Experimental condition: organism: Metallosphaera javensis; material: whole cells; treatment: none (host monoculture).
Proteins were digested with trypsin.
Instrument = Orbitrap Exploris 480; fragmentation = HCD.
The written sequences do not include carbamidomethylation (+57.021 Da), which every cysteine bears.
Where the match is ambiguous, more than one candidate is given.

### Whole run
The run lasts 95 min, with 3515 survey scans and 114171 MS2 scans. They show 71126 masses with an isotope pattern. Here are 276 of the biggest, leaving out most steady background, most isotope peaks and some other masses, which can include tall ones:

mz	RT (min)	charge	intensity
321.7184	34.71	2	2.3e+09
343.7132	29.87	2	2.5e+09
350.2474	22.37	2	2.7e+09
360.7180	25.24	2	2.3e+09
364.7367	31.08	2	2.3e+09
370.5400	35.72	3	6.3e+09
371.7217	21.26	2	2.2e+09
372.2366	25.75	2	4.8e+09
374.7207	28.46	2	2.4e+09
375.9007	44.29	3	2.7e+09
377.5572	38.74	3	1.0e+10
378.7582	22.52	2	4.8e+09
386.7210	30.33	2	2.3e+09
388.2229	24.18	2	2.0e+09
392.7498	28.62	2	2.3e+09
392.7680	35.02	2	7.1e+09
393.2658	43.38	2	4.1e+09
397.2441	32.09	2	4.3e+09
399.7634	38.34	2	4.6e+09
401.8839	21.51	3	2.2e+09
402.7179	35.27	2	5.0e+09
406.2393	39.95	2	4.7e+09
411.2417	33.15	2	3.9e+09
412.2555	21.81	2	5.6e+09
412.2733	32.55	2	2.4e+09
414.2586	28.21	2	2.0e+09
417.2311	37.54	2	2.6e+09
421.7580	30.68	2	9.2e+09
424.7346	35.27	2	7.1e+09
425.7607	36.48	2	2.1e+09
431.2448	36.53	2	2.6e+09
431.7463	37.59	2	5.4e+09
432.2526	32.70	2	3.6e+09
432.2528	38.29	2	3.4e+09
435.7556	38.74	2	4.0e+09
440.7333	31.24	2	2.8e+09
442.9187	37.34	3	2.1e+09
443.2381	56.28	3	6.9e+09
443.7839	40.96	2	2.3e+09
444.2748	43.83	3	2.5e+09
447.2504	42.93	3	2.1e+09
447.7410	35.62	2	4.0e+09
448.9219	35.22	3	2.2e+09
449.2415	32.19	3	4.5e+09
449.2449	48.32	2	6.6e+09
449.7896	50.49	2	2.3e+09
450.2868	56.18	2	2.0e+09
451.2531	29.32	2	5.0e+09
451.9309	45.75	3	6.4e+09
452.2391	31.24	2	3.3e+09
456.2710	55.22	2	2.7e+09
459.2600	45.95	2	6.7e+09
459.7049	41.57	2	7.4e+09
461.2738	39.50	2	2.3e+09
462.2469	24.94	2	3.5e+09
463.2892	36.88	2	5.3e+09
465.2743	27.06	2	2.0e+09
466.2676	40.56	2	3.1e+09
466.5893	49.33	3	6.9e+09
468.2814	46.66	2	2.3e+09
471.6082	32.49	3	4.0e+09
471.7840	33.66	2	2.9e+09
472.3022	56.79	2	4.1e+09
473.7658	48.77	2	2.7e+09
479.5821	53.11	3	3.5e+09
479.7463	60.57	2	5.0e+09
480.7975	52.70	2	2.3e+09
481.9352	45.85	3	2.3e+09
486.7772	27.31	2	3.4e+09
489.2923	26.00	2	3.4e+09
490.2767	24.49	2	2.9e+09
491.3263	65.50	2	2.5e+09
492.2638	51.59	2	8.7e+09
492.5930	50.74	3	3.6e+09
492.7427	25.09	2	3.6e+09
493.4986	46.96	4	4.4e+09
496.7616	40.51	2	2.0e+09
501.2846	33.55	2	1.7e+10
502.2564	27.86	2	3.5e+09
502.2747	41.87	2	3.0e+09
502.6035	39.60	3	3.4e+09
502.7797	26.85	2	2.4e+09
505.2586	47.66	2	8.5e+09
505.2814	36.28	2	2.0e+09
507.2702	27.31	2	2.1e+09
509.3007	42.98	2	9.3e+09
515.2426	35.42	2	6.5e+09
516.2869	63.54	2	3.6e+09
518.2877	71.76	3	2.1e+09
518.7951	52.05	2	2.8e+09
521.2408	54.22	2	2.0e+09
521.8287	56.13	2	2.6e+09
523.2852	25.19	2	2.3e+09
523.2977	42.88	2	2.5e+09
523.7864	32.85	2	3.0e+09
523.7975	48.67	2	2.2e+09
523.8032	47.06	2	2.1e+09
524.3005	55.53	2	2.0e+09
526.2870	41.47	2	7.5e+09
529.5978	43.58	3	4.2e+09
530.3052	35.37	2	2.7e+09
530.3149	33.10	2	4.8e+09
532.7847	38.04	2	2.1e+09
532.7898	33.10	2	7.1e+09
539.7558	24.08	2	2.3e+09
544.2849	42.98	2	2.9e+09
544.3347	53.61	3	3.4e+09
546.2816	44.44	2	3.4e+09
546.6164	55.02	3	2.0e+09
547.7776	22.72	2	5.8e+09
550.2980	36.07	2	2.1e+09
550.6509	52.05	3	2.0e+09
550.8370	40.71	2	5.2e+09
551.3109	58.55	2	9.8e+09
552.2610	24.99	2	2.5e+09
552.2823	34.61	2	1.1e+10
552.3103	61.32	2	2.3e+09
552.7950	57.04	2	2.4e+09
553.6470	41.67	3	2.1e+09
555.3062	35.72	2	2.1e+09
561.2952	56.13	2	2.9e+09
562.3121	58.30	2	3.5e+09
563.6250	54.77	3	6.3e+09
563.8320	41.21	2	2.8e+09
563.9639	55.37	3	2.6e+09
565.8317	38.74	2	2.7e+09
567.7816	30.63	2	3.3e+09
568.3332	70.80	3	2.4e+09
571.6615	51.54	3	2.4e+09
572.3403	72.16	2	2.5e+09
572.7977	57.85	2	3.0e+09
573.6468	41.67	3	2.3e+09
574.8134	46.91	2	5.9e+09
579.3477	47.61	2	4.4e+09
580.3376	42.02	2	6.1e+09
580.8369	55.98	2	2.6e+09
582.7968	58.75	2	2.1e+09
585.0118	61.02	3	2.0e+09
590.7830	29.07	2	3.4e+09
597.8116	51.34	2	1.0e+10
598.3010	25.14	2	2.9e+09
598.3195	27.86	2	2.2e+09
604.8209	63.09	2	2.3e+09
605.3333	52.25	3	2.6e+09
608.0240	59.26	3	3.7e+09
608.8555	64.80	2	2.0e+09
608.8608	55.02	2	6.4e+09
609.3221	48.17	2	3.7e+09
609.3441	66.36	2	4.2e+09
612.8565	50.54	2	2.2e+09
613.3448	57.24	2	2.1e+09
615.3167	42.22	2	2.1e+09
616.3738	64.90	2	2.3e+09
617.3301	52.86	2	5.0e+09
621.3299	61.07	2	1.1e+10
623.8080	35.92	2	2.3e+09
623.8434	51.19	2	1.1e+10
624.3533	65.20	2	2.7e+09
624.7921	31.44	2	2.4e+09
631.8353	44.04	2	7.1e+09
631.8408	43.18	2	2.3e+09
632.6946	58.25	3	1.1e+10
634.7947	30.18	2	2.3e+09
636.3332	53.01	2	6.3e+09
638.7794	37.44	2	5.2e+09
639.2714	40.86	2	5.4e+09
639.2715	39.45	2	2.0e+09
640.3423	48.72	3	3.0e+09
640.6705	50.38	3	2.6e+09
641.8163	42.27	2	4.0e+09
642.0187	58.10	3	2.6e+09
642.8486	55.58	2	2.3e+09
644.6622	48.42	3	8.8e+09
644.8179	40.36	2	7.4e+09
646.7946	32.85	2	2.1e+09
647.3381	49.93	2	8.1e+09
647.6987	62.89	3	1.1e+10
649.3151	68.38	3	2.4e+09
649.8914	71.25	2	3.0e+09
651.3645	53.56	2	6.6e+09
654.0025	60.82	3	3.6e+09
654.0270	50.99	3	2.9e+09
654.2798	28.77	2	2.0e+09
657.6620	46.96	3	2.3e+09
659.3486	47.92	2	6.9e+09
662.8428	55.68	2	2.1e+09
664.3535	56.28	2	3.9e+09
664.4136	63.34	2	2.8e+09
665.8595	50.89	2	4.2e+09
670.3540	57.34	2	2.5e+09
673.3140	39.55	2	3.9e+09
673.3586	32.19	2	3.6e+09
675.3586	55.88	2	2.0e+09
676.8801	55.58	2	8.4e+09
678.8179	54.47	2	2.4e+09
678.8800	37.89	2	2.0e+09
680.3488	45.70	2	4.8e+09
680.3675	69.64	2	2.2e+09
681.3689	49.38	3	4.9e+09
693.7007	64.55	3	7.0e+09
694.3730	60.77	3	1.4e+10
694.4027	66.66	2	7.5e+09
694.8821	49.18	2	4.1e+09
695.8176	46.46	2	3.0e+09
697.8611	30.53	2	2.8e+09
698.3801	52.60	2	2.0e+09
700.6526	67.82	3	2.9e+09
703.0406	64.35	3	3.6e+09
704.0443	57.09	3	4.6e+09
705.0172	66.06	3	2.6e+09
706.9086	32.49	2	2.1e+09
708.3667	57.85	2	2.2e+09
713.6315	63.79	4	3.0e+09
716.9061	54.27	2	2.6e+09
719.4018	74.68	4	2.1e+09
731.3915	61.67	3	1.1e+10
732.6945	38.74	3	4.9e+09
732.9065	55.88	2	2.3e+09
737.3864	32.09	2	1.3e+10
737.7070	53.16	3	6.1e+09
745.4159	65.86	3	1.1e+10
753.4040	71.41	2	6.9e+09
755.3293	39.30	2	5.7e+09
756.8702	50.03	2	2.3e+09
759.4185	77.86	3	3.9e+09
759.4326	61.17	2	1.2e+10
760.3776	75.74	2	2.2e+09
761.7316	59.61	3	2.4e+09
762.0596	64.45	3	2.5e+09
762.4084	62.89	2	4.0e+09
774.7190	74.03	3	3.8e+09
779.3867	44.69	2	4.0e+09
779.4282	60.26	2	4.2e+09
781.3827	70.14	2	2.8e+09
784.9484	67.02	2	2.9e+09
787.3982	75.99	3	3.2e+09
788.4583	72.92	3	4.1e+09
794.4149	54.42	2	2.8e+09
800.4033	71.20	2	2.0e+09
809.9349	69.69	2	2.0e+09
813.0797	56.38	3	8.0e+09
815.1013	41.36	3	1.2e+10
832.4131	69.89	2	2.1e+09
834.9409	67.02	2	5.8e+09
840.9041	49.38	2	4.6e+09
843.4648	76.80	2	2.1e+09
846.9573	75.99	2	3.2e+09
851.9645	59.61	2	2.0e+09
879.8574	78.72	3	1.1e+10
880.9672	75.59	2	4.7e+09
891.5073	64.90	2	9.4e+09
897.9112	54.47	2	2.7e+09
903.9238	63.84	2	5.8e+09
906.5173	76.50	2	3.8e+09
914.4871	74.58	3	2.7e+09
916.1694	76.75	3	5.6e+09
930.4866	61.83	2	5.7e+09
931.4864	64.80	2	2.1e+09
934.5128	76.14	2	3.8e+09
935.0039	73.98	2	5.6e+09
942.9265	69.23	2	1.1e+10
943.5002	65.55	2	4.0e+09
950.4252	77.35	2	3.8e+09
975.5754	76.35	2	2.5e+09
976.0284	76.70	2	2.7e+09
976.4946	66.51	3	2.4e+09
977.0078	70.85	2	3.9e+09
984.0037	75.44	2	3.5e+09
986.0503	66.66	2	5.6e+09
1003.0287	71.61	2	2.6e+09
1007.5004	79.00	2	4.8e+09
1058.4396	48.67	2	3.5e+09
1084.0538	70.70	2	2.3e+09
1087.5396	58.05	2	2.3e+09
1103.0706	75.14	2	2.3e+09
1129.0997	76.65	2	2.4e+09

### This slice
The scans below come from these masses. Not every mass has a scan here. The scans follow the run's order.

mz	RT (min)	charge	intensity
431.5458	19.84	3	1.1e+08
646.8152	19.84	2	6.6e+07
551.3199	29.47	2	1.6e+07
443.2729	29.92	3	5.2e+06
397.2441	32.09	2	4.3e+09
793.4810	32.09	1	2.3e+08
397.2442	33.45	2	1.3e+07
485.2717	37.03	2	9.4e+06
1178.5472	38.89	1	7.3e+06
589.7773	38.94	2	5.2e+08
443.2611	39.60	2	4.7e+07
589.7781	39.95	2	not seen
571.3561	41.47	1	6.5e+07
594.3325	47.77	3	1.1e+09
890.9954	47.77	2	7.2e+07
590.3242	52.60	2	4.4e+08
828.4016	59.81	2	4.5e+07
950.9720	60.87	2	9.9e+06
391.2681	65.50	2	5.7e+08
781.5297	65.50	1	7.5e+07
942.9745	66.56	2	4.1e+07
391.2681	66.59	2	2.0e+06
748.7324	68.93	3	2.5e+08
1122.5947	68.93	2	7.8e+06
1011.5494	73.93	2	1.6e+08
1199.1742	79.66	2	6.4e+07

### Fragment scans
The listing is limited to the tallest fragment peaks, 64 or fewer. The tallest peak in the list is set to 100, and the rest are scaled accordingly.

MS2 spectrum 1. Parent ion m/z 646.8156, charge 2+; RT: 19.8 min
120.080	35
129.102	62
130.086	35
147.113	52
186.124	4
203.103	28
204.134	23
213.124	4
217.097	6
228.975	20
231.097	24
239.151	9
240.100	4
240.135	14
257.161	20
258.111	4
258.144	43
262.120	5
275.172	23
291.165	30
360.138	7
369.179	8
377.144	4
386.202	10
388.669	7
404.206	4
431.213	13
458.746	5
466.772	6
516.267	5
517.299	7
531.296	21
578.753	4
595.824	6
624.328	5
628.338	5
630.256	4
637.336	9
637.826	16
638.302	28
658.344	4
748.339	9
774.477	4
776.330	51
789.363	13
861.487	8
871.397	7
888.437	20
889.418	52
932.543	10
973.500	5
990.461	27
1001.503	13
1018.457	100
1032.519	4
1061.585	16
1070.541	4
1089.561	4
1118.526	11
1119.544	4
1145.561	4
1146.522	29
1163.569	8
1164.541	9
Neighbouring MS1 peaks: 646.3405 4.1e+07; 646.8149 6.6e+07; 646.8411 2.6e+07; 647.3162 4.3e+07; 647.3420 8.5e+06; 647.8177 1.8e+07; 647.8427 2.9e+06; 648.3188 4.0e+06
Fragment ions: y1 147.113, y2 275.172, y4 517.299, y7^2+ 458.746, y8^2+ 516.267, y9 1145.561, b2 262.120, b3 377.144, b6 776.330, b6^2+ 388.669, b7 889.418, b8 1018.457, b9 1146.522, y1-18 129.102, y1-17 130.086, y2-18 257.161, y2-17 258.144, y3-18 386.202, y5-18 628.338, b5-17 630.256, b7-18 871.397, a6 748.339, a8 990.461, a9 1118.526, p-17^2+ 638.302, int(EQ-18) 240.100, int(EQ) 258.111, immonium F 120.080
Leading candidate: FNDRNELEQK - 0.99

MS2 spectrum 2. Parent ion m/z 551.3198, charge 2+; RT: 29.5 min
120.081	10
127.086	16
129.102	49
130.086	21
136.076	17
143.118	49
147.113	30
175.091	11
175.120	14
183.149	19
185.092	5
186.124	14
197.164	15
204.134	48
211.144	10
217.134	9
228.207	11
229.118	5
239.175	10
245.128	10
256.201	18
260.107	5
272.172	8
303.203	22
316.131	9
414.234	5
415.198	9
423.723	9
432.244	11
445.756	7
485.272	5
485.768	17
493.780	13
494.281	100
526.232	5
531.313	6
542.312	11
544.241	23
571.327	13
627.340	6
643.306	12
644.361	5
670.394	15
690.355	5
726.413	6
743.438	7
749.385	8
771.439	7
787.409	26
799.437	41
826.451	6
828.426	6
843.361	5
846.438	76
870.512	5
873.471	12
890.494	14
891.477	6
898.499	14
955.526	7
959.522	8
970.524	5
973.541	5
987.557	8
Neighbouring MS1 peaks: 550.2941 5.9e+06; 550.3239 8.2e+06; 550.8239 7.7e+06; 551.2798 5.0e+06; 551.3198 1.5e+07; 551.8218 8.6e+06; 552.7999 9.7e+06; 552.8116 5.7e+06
Fragment ions: y1 147.113, y2 204.134, y3 303.203, y4 432.244, y9 973.541, b6 670.394, b7 799.437, b8 898.499, b9 955.526, y1-18 129.102, y1-17 130.086, y2-18 186.124, y4-18 414.234, a7 771.439, a8 870.512, p-18^2+ 542.312, int(PSM) 316.131
Leading candidate: KLPSMIEVGK - 0.85

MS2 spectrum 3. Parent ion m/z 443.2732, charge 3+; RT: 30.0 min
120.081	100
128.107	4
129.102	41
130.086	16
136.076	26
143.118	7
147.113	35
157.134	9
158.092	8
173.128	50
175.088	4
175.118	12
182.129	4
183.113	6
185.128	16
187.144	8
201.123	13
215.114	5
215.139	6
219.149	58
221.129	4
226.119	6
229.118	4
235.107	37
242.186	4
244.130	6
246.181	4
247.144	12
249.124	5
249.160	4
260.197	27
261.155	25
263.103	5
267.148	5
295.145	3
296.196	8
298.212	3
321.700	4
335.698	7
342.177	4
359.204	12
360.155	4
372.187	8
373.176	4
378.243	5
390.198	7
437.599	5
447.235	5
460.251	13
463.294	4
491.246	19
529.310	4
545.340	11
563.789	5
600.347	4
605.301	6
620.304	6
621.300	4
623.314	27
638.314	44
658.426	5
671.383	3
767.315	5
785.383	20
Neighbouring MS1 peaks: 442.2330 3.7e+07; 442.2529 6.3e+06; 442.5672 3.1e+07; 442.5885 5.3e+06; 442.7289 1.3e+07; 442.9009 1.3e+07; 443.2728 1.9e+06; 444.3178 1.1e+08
Fragment ions: none made
Leading candidate: no confident match

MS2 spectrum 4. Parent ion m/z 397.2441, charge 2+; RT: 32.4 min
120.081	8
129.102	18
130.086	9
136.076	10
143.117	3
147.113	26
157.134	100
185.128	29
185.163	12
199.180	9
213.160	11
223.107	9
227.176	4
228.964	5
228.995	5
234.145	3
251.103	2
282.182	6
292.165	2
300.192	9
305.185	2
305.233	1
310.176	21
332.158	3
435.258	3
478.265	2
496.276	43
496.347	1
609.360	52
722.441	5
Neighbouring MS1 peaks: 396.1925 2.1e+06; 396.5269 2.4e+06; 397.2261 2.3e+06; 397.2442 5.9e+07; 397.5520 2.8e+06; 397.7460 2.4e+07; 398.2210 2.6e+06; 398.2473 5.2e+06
Fragment ions: y1 147.113, y2 310.176, y4 496.276, y5 609.360, y5^2+ 305.185, y6 722.441, b2 185.128, y1-18 129.102, y1-17 130.086, y2-18 292.165, y4-18 478.265, a2 157.134, int(IV-28) 185.163, int(LI-28) 199.180, int(IV) 213.160, int(SY-28) 223.107, int(LI) 227.176, int(SY) 251.103, int(IVS-18) 282.182, int(IVS) 300.192, immonium Y 136.076
Leading candidate: ALIVSYK - 0.95

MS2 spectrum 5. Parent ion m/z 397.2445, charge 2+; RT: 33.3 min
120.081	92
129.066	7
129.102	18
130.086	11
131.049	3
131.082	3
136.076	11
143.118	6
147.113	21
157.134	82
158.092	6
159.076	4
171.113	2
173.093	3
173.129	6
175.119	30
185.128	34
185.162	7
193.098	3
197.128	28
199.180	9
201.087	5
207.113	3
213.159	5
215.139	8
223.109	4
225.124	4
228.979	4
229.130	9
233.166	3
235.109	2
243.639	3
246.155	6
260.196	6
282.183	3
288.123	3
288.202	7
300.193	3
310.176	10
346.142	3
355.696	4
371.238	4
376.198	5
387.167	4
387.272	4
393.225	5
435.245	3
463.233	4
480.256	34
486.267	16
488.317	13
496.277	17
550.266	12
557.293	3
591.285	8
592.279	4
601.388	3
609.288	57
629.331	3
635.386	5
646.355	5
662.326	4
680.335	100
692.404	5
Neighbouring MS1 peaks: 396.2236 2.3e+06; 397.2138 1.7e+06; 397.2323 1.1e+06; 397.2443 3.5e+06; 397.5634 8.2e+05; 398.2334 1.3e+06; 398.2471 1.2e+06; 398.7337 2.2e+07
Same precursor as scan 4. Recurring here: scan 4's b2, y1, y2 and y4.
Fragment ions: y1 147.113, y2 310.176, y4 496.277, b2 185.128, y1-18 129.102, y1-17 130.086, a2 157.134, int(IVS-18) 282.183, int(IVS) 300.193, immonium Y 136.076
Leading candidate: ALIVSYK - 0.80

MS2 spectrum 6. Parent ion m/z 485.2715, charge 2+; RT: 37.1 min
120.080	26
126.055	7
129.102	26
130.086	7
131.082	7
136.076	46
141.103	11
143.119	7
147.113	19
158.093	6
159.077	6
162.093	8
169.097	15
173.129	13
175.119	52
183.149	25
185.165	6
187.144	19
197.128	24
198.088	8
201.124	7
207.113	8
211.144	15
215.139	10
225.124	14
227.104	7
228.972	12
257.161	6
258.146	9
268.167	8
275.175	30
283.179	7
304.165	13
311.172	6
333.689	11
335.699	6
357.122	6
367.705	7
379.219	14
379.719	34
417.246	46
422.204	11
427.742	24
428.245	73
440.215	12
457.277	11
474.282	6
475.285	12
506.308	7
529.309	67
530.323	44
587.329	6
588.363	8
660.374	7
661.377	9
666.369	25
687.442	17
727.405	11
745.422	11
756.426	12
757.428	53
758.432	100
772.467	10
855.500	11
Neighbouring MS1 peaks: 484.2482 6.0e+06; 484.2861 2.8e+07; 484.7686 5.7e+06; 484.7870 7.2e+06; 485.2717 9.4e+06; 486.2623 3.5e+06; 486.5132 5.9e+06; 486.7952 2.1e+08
Fragment ions: none made
Leading candidate: no confident match

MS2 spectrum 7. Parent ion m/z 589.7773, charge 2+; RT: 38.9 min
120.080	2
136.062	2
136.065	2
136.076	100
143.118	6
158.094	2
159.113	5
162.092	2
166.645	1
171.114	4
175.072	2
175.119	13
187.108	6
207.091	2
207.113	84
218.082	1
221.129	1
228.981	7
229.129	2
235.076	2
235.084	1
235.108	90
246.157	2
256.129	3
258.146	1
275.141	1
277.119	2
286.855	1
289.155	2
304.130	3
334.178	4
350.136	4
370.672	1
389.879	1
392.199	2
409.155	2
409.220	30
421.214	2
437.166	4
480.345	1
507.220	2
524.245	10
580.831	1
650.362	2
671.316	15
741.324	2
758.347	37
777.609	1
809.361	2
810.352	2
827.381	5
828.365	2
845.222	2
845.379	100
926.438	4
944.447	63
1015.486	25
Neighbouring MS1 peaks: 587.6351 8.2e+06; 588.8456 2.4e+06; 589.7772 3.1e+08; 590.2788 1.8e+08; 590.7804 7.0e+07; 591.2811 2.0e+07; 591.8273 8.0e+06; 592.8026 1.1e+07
Fragment ions: y1 175.119, y2 246.157, y3 409.220, y4 524.245, y5 671.316, y6 758.347, y7 845.379, y8 944.447, y9 1015.486, b2 235.108, b3 334.178, y1-17 158.094, y2-17 229.129, y4-17 507.220, y6-17 741.324, y6-18^2+ 370.672, y8-18 926.438, a2 207.113, int(AV-28) 143.118, int(VS-28) 159.113, int(AV) 171.114, int(SS) 175.072, int(VS) 187.108, int(AVS) 258.146, int(SFD) 350.136, int(SSFD) 437.166, immonium F 120.080, immonium Y 136.076
Leading candidate: YAVSSFDYAR - 0.99

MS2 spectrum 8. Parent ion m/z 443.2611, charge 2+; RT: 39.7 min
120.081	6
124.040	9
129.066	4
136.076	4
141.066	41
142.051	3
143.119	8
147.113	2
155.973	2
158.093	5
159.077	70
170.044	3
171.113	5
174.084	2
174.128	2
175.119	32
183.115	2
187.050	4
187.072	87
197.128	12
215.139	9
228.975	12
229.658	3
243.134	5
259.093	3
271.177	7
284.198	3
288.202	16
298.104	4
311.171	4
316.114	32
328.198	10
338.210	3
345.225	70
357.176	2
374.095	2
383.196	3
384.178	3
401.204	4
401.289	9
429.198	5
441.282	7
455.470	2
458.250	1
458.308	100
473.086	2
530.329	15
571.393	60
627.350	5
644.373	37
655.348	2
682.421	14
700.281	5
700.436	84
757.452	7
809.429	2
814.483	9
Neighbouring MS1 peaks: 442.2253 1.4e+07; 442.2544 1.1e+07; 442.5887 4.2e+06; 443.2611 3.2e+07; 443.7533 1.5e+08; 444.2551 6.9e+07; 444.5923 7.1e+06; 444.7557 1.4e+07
Fragment ions: y1 175.119, y2 288.202, y3 401.289, y4 530.329, y5 644.373, y6 757.452, y7 814.483, b2 129.066, y1-17 158.093, y2-17 271.177, y5-17 627.350
Leading candidate: AGLNEILR - 0.99

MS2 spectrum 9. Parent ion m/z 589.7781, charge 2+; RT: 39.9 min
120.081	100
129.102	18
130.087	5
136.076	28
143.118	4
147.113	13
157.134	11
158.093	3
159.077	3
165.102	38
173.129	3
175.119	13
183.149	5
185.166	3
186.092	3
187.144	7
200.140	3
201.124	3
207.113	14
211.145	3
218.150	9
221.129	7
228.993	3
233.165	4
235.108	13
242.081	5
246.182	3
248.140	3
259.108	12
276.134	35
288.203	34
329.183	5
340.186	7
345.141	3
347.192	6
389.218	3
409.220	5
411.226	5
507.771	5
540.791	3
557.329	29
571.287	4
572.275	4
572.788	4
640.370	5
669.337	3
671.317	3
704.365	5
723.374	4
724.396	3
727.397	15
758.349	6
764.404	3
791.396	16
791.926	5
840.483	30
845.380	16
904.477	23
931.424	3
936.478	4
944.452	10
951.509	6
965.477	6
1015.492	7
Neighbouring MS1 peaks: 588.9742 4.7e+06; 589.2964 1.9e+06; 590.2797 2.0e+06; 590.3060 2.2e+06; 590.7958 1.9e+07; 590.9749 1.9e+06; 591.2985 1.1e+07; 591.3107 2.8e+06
Same precursor as scan 7. Recurring here: that scan's b2, y1, y3, y5, y6, y7, y8 and y9.
Fragment ions: y1 175.119, y3 409.220, y5 671.317, y6 758.349, y7 845.380, y8 944.452, y9 1015.492, b2 235.108, y1-17 158.093, a2 207.113, immonium F 120.081, immonium Y 136.076
Leading candidate: YAVSSFDYAR - 0.99

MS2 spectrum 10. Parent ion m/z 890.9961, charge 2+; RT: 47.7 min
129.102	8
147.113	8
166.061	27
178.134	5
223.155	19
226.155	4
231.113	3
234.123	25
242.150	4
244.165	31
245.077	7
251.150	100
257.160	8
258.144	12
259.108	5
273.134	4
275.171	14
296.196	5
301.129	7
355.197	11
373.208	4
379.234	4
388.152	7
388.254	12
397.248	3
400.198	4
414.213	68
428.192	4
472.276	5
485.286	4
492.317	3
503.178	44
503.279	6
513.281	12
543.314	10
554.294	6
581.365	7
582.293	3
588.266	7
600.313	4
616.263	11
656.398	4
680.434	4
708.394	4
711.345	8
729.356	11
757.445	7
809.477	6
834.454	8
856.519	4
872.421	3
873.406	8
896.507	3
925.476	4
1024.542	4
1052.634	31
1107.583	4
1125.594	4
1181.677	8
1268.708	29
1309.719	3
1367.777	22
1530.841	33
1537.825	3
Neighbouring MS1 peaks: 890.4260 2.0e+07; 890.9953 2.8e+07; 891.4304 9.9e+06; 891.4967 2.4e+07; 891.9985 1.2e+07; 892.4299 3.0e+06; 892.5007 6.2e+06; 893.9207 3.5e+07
Fragment ions: y1 147.113, y2 244.165, y3 373.208, y4 472.276, y5 543.314, y6 656.398, y7 757.445, y8 856.519, y10 1052.634, y11 1181.677, y12 1268.708, y13 1367.777, y14 1530.841, y15^2+ 834.454, b2 251.150, b3 414.213, b4 513.281, b5 600.313, b6 729.356, b8 925.476, b9 1024.542, b10 1125.594, b12 1309.719, b14 1537.825, y1-18 129.102, y2-18 226.155, y3-18 355.197, b6-18 711.345, b10-18 1107.583, b10-18^2+ 554.294, a2 223.155, a4 485.286, int(HY-28) 273.134, int(PVV) 296.196, int(HY) 301.129, int(PVVT) 397.248, int(HYV) 400.198, int(PVVTIA) 581.365
Leading candidate: LHYVSEPVVTIAVEPK - 0.99

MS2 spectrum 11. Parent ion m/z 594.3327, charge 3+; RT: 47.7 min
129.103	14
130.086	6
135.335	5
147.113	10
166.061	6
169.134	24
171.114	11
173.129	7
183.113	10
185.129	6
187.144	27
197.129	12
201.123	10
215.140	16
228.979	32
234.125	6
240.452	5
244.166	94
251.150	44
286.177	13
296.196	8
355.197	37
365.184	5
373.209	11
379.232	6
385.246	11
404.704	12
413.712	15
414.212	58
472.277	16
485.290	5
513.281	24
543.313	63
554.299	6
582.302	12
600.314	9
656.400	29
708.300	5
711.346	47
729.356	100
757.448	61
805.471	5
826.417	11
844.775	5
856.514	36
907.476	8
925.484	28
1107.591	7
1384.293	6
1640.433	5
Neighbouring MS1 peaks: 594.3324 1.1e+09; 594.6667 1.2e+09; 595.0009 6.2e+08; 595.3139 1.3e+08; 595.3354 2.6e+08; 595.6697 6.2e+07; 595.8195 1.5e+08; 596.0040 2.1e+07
Same neutral mass as scan 10, at another charge and at about the same time. Shared peaks include scan 10's y1, y2, y3, y4, y5, y6, y7 and y8.
Fragment ions: y1 147.113, y2 244.166, y3 373.209, y4 472.277, y5 543.313, y6 656.400, y7 757.448, y7^2+ 379.232, y8 856.514, b2 251.150, b3 414.212, b4 513.281, b5 600.314, b6 729.356, b6^2+ 365.184, b7 826.417, b7^2+ 413.712, b8 925.484, y1-18 129.103, y1-17 130.086, y3-18 355.197, b5-18 582.302, b6-18 711.346, b7-18^2+ 404.704, b8-18 907.476, b10-18 1107.591, b10-18^2+ 554.299, a4 485.290, int(PV-28) 169.134, int(AV) 171.114, int(VT-28) 173.129, int(VT-18) 183.113, int(IA) 185.129, int(TI-28) 187.144, int(PV) 197.129, int(VT) 201.123, int(TI) 215.140, int(TIA) 286.177, int(PVV) 296.196, int(VTIA) 385.246
Leading candidate: LHYVSEPVVTIAVEPK - 0.99

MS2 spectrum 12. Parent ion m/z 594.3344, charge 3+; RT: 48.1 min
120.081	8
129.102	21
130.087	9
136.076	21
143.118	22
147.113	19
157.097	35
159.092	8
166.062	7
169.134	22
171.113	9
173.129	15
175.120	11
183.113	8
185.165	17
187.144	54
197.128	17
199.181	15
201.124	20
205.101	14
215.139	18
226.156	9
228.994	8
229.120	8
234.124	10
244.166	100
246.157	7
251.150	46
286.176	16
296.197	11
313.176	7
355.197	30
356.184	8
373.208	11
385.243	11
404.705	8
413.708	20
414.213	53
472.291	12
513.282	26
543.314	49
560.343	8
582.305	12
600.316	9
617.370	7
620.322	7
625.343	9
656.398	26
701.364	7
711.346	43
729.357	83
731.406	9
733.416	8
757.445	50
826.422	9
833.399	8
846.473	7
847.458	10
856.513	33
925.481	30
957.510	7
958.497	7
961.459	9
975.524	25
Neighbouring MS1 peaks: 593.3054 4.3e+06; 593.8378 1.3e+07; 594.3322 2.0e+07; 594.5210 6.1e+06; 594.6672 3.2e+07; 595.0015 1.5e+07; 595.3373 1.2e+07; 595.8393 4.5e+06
The same neutral mass as scan 10, in a different charge state and at about the same time. Recurring here: scan 10's b8, y1, y2, y3, y5, y6, y7 and y8.
Fragment ions: y1 147.113, y2 244.166, y3 373.208, y5 543.314, y6 656.398, y7 757.445, y8 856.513, b2 251.150, b3 414.213, b4 513.282, b5 600.316, b6 729.357, b7^2+ 413.708, b8 925.481, y1-18 129.102, y1-17 130.087, y2-18 226.156, y3-18 355.197, y3-17 356.184, b5-18 582.305, b6-18 711.346, b7-18^2+ 404.705, a6 701.364, int(AV-28) 143.118, int(PV-28) 169.134, int(AV) 171.113, int(VT-28) 173.129, int(VT-18) 183.113, int(TI-28) 187.144, int(PV) 197.128, int(VT) 201.124, int(TI) 215.139, int(VE) 229.120, int(TIA) 286.176, int(PVV) 296.197, int(VTIA) 385.243, immonium Y 136.076
Leading candidate: LHYVSEPVVTIAVEPK - 0.99

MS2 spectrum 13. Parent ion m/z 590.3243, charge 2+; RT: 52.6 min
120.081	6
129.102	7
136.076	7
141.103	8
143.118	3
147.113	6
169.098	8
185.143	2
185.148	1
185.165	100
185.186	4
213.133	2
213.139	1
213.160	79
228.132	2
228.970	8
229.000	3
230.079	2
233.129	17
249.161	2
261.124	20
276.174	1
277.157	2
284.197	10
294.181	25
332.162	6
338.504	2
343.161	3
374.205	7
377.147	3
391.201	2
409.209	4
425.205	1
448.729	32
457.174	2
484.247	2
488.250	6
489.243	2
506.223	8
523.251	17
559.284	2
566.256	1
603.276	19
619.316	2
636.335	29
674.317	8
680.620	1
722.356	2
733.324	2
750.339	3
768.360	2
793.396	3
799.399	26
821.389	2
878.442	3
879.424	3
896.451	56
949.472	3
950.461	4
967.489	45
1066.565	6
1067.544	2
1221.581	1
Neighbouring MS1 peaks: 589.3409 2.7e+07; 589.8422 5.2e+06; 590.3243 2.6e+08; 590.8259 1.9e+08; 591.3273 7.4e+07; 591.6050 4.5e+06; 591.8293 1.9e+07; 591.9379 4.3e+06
Fragment ions: y1 147.113, y2 294.181, y3 409.209, y4 523.251, y5 636.335, y6 799.399, y7 896.451, y7^2+ 448.729, y8 967.489, y8^2+ 484.247, y9 1066.565, b2 213.160, b3 284.197, y1-18 129.102, y2-17 277.157, y3-18 391.201, y4-17 506.223, y7-18 878.442, y7-17 879.424, y8-18 949.472, y8-17 950.461, a2 185.165, int(AP-28) 141.103, int(AP) 169.098, int(LN) 228.132, int(ND) 230.079, int(PY-28) 233.129, int(PY) 261.124, int(APY) 332.162, int(LND) 343.161, int(PYL) 374.205, int(NDF) 377.147, int(PYLN) 488.250, int(PYLND) 603.276, immonium F 120.081, immonium Y 136.076
Leading candidate: IVAPYLNDFK - 0.99

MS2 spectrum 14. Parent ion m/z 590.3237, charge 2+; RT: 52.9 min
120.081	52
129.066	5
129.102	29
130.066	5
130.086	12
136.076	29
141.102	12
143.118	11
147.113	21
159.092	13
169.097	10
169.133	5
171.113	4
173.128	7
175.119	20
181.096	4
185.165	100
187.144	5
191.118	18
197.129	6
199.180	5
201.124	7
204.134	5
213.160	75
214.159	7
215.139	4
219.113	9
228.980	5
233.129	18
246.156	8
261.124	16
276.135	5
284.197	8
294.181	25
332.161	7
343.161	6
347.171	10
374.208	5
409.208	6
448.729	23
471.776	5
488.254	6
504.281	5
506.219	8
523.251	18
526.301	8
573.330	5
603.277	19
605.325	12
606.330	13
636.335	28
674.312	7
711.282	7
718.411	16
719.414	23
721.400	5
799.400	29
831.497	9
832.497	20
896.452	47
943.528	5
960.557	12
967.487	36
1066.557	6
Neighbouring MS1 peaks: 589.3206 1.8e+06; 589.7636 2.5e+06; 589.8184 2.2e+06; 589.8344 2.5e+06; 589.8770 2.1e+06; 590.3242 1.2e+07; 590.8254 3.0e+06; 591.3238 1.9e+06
Same precursor as scan 13 and at about the same time. The peaks in common include that scan's y3, y4, y5, y6, y7, y7^2+, y8 and y9.
Fragment ions: y1 147.113, y2 294.181, y3 409.208, y4 523.251, y5 636.335, y6 799.400, y7 896.452, y7^2+ 448.729, y8 967.487, y9 1066.557, b2 213.160, b3 284.197, y1-18 129.102, y1-17 130.086, b5-18 526.301, a2 185.165, int(AP-28) 141.102, int(VA-28) 143.118, int(AP) 169.097, int(VA) 171.113, int(PY-28) 233.129, int(PY) 261.124, int(APY) 332.161, int(LND) 343.161, int(PYL) 374.208, int(PYLN) 488.254, int(PYLND) 603.277, immonium F 120.081, immonium Y 136.076
Leading candidate: IVAPYLNDFK - 0.99

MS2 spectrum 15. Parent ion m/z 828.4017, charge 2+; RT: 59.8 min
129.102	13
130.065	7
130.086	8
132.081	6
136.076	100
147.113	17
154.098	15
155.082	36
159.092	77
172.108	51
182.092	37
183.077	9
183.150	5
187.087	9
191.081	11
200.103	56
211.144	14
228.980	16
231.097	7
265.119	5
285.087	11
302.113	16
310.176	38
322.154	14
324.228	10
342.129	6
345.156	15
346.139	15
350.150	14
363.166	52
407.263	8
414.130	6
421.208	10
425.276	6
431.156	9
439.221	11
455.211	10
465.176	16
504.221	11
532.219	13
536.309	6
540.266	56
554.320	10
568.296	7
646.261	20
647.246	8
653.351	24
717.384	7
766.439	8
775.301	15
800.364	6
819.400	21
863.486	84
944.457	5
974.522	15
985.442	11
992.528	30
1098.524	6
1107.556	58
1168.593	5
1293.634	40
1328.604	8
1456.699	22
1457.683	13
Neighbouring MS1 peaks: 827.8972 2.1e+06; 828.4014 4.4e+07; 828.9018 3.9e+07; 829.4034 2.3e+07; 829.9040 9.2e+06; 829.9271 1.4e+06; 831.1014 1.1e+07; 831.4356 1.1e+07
Fragment ions: y1 147.113, y2 310.176, y3 439.221, y4 540.266, y5 653.351, y6 766.439, y7 863.486, y8 992.528, y9 1107.556, y10 1293.634, y11 1456.699, b2 200.103, b3 363.166, y1-18 129.102, y1-17 130.086, y3-18 421.208, y8-18 974.522, b2-18 182.092, b2-17 183.077, b3-18 345.156, b3-17 346.139, b4-17 532.219, b5-18 646.261, b5-17 647.246, b6-18 775.301, b8-18 985.442, b9-18 1098.524, b11-18 1328.604, a2 172.108, p-18^2+ 819.400, int(PL-28) 183.150, int(PL) 211.144, int(TE) 231.097, int(WD) 302.113, int(YW-28) 322.154, int(PLI) 324.228, int(DEP) 342.129, int(YW) 350.150, int(PLIT) 425.276, int(WDE) 431.156, int(DEPL) 455.211, int(YWD) 465.176, int(PLITE) 554.320, int(PLITEY) 717.384, immonium Y 136.076, immonium W 159.092
Leading candidate: QAYWDEPLITEYK - 0.99

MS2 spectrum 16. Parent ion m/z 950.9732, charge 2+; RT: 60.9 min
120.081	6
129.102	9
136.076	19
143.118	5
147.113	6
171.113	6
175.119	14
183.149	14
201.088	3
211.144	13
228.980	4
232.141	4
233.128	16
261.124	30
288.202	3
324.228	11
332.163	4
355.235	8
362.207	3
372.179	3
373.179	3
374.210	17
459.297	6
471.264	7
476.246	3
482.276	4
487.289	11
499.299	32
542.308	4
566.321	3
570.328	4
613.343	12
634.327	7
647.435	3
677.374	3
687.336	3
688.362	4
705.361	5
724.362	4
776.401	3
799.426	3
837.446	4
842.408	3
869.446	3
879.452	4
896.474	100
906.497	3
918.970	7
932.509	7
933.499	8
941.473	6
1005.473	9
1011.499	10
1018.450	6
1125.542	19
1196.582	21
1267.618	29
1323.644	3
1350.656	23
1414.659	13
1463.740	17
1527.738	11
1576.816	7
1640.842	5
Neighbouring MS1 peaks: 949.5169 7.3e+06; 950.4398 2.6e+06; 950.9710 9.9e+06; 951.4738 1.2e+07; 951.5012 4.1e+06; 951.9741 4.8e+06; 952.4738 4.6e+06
Fragment ions: y1 175.119, y2 288.202, y4 499.299, y5 613.343, y6 799.426, y7 896.474, y8 1011.499, y9 1125.542, y10 1196.582, y11 1267.618, y12 1414.659, y13 1527.738, y15^2+ 869.446, b2 261.124, b3 374.210, b4 487.289, b5 634.327, b6 705.361, b7 776.401, b9 1005.473, y4-17 482.276, y7-17 879.452, y12-64 1350.656, y13-64 1463.740, y14-64 1576.816, y15-64^2+ 837.446, b5-64 570.328, b9-64 941.473, a2 233.128, a4 459.297, a6 677.374, p-64^2+ 918.970, int(PI-28) 183.149, int(PI) 211.144, int(PIL) 324.228, int(LM[+15.9949]A) 332.163, int(PILM[+15.9949]) 471.264, immonium Y 136.076
Leading candidate: YPILM[+15.9949]AANDPWNPNLR - 0.99

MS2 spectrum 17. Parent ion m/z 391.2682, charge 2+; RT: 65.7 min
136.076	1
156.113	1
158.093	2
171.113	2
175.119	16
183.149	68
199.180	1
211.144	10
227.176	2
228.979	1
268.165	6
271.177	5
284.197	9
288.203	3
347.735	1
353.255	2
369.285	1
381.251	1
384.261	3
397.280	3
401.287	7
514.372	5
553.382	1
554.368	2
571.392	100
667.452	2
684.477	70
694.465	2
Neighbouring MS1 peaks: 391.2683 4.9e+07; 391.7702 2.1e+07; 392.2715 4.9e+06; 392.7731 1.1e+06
Fragment ions: y1 175.119, y2 288.203, y3 401.287, y4 514.372, y5 571.392, y6 684.477, b2 211.144, b3 268.165, b4 381.251, y1-17 158.093, y2-17 271.177, y3-17 384.261, y5-17 554.368, y6-17 667.452, a2 183.149, a4 353.255, int(LG) 171.113, int(LL-28) 199.180, int(LL) 227.176, int(LGL) 284.197, int(LGLL) 397.280
Leading candidate: PLGLLLR - 0.99

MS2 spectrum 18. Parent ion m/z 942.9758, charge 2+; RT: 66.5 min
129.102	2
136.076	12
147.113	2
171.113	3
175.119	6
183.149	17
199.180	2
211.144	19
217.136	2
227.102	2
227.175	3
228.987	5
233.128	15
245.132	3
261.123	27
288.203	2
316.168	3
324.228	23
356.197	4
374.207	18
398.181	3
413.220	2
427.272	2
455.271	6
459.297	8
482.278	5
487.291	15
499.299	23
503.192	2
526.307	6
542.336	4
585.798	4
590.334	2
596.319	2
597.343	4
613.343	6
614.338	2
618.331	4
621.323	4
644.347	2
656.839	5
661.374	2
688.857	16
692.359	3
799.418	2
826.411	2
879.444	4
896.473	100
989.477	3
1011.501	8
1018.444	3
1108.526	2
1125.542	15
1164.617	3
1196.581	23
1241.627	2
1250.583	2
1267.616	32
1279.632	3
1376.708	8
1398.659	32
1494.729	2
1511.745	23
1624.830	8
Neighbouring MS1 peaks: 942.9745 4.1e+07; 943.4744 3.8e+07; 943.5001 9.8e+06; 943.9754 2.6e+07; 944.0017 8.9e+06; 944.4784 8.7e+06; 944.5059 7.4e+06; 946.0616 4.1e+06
Compared with scan 16, this peptide measures about 15.99 Da lighter. Recurring here: that scan's y4, y5, y6, y7, y8, y9, y10 and y11. Moved by the same mass: that scan's b5 to 618.331, b9 to 989.477, y12 to 1398.659, y13 to 1511.745.
Fragment ions: y1 175.119, y2 288.203, y4 499.299, y5 613.343, y6 799.418, y7 896.473, y8 1011.501, y9 1125.542, y10 1196.581, y11 1267.616, y12 1398.659, y13 1511.745, y14 1624.830, b2 261.123, b3 374.207, b4 487.291, b5 618.331, b9 989.477, y5-17 596.319, y7-17 879.444, y9-17 1108.526, y11-17 1250.583, y13-17 1494.729, b3-18 356.197, a2 233.128, a4 459.297, a5 590.334, int(PI-28) 183.149, int(IL-28) 199.180, int(PI) 211.144, int(LM-28) 217.136, int(IL) 227.175, int(LM) 245.132, int(LMA) 316.168, int(PIL) 324.228, int(PWN) 398.181, int(PILM) 455.271, int(PILMA) 526.307, int(PILMAA) 597.343, immonium Y 136.076
Leading candidate: YPILMAANDPWNPNLR - 0.99

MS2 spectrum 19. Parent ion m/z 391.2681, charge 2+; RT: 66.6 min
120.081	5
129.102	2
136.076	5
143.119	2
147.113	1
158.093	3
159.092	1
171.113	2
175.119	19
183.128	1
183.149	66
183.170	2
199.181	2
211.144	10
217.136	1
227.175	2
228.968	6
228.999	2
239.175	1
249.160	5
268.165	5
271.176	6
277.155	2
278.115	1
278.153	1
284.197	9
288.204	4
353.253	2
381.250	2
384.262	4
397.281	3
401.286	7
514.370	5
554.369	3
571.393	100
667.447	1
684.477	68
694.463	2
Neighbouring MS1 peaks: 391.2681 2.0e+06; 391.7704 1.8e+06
Same precursor as scan 17. Recurring here: that scan's b3, b4, y1, y2, y3, y4, y5 and y6.
Fragment ions: y1 175.119, y2 288.204, y3 401.286, y4 514.370, y5 571.393, y6 684.477, b2 211.144, b3 268.165, b4 381.250, y1-17 158.093, y2-17 271.176, y3-17 384.262, y5-17 554.369, y6-17 667.447, a2 183.149, a4 353.253, int(LG-28) 143.119, int(LG) 171.113, int(LL-28) 199.181, int(LL) 227.175, int(LGL) 284.197, int(LGLL) 397.281
Leading candidate: PLGLLLR - 0.99

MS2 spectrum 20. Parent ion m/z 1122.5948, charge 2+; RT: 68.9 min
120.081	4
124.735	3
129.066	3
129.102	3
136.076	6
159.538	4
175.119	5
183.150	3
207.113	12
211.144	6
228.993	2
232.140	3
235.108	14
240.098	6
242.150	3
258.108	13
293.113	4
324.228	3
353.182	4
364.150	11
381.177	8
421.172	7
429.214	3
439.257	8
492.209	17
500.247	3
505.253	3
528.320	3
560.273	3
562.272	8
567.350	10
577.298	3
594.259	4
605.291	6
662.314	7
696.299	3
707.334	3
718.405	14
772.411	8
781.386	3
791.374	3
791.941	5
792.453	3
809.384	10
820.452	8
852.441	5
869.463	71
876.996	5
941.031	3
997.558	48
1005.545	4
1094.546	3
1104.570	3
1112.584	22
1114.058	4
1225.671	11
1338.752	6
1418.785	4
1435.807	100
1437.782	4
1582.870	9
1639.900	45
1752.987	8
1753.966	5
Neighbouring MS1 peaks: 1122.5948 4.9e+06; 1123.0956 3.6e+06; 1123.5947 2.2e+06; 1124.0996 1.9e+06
Fragment ions: y1 175.119, y2 232.140, y4 505.253, y5 562.272, y7 772.411, y8 869.463, y9 997.558, y10 1112.584, y11 1225.671, y12 1338.752, y13 1435.807, y13^2+ 718.405, y14 1582.870, y14^2+ 791.941, y15 1639.900, y15^2+ 820.452, y16 1752.987, y16^2+ 876.996, y17^2+ 941.031, y18^2+ 1005.545, b2 235.108, b3 364.150, b4 492.209, b5 605.291, b6 662.314, b7 809.384, y8-17 852.441, y13-17 1418.785, b7-18 791.374, a2 207.113, a5 577.298, a7 781.386, int(PL-28) 183.150, int(PL) 211.144, int(EQ-18) 240.098, int(QI) 242.150, int(EQ) 258.108, int(YE) 293.113, int(PLI) 324.228, int(YEQ) 421.172, int(PLID) 439.257, int(PLIDK) 567.350, immonium F 120.081, immonium Y 136.076
Leading candidate: AYEQIGFPLIDKPPIGSWGR - 0.99

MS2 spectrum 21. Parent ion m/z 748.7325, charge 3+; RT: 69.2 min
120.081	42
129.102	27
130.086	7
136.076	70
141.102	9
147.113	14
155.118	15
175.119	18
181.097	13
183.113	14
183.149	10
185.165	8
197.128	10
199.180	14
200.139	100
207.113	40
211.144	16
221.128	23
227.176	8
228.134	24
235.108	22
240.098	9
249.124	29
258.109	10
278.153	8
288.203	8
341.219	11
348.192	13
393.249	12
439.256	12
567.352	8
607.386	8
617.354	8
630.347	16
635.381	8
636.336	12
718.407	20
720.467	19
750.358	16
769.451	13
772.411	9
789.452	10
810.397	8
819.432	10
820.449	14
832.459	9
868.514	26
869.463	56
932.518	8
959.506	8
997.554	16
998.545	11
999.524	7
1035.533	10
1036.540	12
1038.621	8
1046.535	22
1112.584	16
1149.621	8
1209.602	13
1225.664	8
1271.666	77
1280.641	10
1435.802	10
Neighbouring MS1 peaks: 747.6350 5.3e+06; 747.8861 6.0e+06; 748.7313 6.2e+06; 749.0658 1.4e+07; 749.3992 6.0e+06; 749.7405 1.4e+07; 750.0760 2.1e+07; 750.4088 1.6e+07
The same neutral mass as scan 20, at another charge and at about the same time. Shared peaks include that scan's y7, y8, y9, y10, y11, y13, y13^2+ and y15^2+.
Fragment ions: y1 175.119, y7 772.411, y8 869.463, y9 997.554, y10 1112.584, y11 1225.664, y13 1435.802, y13^2+ 718.407, y15^2+ 820.449, b2 235.108, b19^2+ 1035.533, y17-17^2+ 932.518, a2 207.113, int(PLID) 439.256, int(PLIDK) 567.352, immonium F 120.081, immonium Y 136.076
Leading candidate: AYEQIGFPLIDKPPIGSWGR - 0.90

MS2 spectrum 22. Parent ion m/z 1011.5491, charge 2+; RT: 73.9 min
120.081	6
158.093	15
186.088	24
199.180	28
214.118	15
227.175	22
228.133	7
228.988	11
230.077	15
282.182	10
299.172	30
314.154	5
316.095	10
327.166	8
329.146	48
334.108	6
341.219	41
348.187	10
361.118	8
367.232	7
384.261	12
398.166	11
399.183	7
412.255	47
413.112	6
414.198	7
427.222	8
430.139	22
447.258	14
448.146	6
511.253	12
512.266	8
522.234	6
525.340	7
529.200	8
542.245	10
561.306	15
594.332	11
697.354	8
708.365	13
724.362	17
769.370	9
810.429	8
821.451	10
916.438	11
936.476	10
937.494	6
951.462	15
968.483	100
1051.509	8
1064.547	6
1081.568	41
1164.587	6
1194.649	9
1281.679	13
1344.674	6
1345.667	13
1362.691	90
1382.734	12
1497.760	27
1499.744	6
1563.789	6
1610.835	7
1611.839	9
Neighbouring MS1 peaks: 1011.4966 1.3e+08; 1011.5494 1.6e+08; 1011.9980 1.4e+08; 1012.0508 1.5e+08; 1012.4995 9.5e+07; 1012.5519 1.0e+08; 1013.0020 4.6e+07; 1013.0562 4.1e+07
Fragment ions: y4 447.258, y6 724.362, y8 968.483, y9 1081.568, y10 1194.649, y11 1281.679, y12 1382.734, y13 1497.760, y14 1610.835, b2 227.175, b3 341.219, b4 412.255, b5 525.340, y8-17 951.462, y9-17 1064.547, b8-18 810.429, a2 199.180, a4 384.261, int(NA-28) 158.093, int(NA) 186.088, int(IN) 228.133, int(INA) 299.172, int(NAID) 414.198, int(PFYN) 522.234, immonium F 120.081, y14 isotope 1611.839
Leading candidate: LINAIDTSILPFYNNSVK - 0.99

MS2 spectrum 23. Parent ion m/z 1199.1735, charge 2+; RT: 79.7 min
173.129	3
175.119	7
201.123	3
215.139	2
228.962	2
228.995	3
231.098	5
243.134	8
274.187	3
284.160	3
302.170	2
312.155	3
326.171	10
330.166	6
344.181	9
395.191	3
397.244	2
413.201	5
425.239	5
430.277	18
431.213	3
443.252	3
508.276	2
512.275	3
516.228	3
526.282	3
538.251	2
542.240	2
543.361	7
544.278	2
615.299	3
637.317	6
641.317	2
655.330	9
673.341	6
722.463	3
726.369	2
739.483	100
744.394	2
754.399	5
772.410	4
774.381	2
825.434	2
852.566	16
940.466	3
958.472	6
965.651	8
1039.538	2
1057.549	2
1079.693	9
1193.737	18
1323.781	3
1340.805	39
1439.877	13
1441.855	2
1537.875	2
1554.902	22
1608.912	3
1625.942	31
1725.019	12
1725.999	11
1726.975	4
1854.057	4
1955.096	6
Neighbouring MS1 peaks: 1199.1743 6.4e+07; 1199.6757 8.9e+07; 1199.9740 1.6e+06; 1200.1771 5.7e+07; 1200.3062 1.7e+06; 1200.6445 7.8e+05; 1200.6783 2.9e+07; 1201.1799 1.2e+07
Fragment ions: y1 175.119, y2 274.187, y4 430.277, y5 543.361, y7 739.483, y8 852.566, y9 965.651, y10 1079.693, y11 1193.737, y12 1340.805, y13 1439.877, y14 1554.902, y15 1625.942, y16 1725.019, y17 1854.057, y18 1955.096, b2 243.134, b3 344.181, b4 443.252, b6 673.341, b7 772.410, b9 958.472, b10 1057.549, y7-17 722.463, y12-17 1323.781, y14-17 1537.875, y15-17 1608.912, b3-18 326.171, b4-18 425.239, b6-18 655.330, b7-18 754.399, b8-18 825.434, b9-18 940.466, b10-18 1039.538, a2 215.139, int(TV-28) 173.129, int(TV) 201.123, int(ET) 231.098, int(TVT-18) 284.160, int(TVT) 302.170, int(ETV-18) 312.155, int(ETV) 330.166, int(ETVT) 431.213
Leading candidate: LETVTEVADVFNNLIPVIGVVR - 0.99

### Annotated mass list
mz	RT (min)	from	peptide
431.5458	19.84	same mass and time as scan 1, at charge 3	FNDRNELEQK
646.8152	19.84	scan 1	FNDRNELEQK
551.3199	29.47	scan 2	KLPSMIEVGK
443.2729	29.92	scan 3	not assigned
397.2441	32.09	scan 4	ALIVSYK
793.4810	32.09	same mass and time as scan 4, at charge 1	ALIVSYK
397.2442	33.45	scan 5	ALIVSYK (uncertain)
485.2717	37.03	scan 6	not assigned
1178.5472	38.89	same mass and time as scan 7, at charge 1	YAVSSFDYAR
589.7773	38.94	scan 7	YAVSSFDYAR
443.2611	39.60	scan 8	AGLNEILR
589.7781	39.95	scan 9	YAVSSFDYAR
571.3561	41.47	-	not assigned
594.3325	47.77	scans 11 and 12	LHYVSEPVVTIAVEPK
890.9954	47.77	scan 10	LHYVSEPVVTIAVEPK
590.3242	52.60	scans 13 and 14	IVAPYLNDFK
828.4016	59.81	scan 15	QAYWDEPLITEYK
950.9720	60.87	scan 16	YPILM[+15.9949]AANDPWNPNLR
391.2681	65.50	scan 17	PLGLLLR
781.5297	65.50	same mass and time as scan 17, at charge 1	PLGLLLR
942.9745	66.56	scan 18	YPILMAANDPWNPNLR
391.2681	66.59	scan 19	PLGLLLR
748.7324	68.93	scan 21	AYEQIGFPLIDKPPIGSWGR
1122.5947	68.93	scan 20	AYEQIGFPLIDKPPIGSWGR
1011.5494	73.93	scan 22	LINAIDTSILPFYNNSVK
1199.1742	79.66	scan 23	LETVTEVADVFNNLIPVIGVVR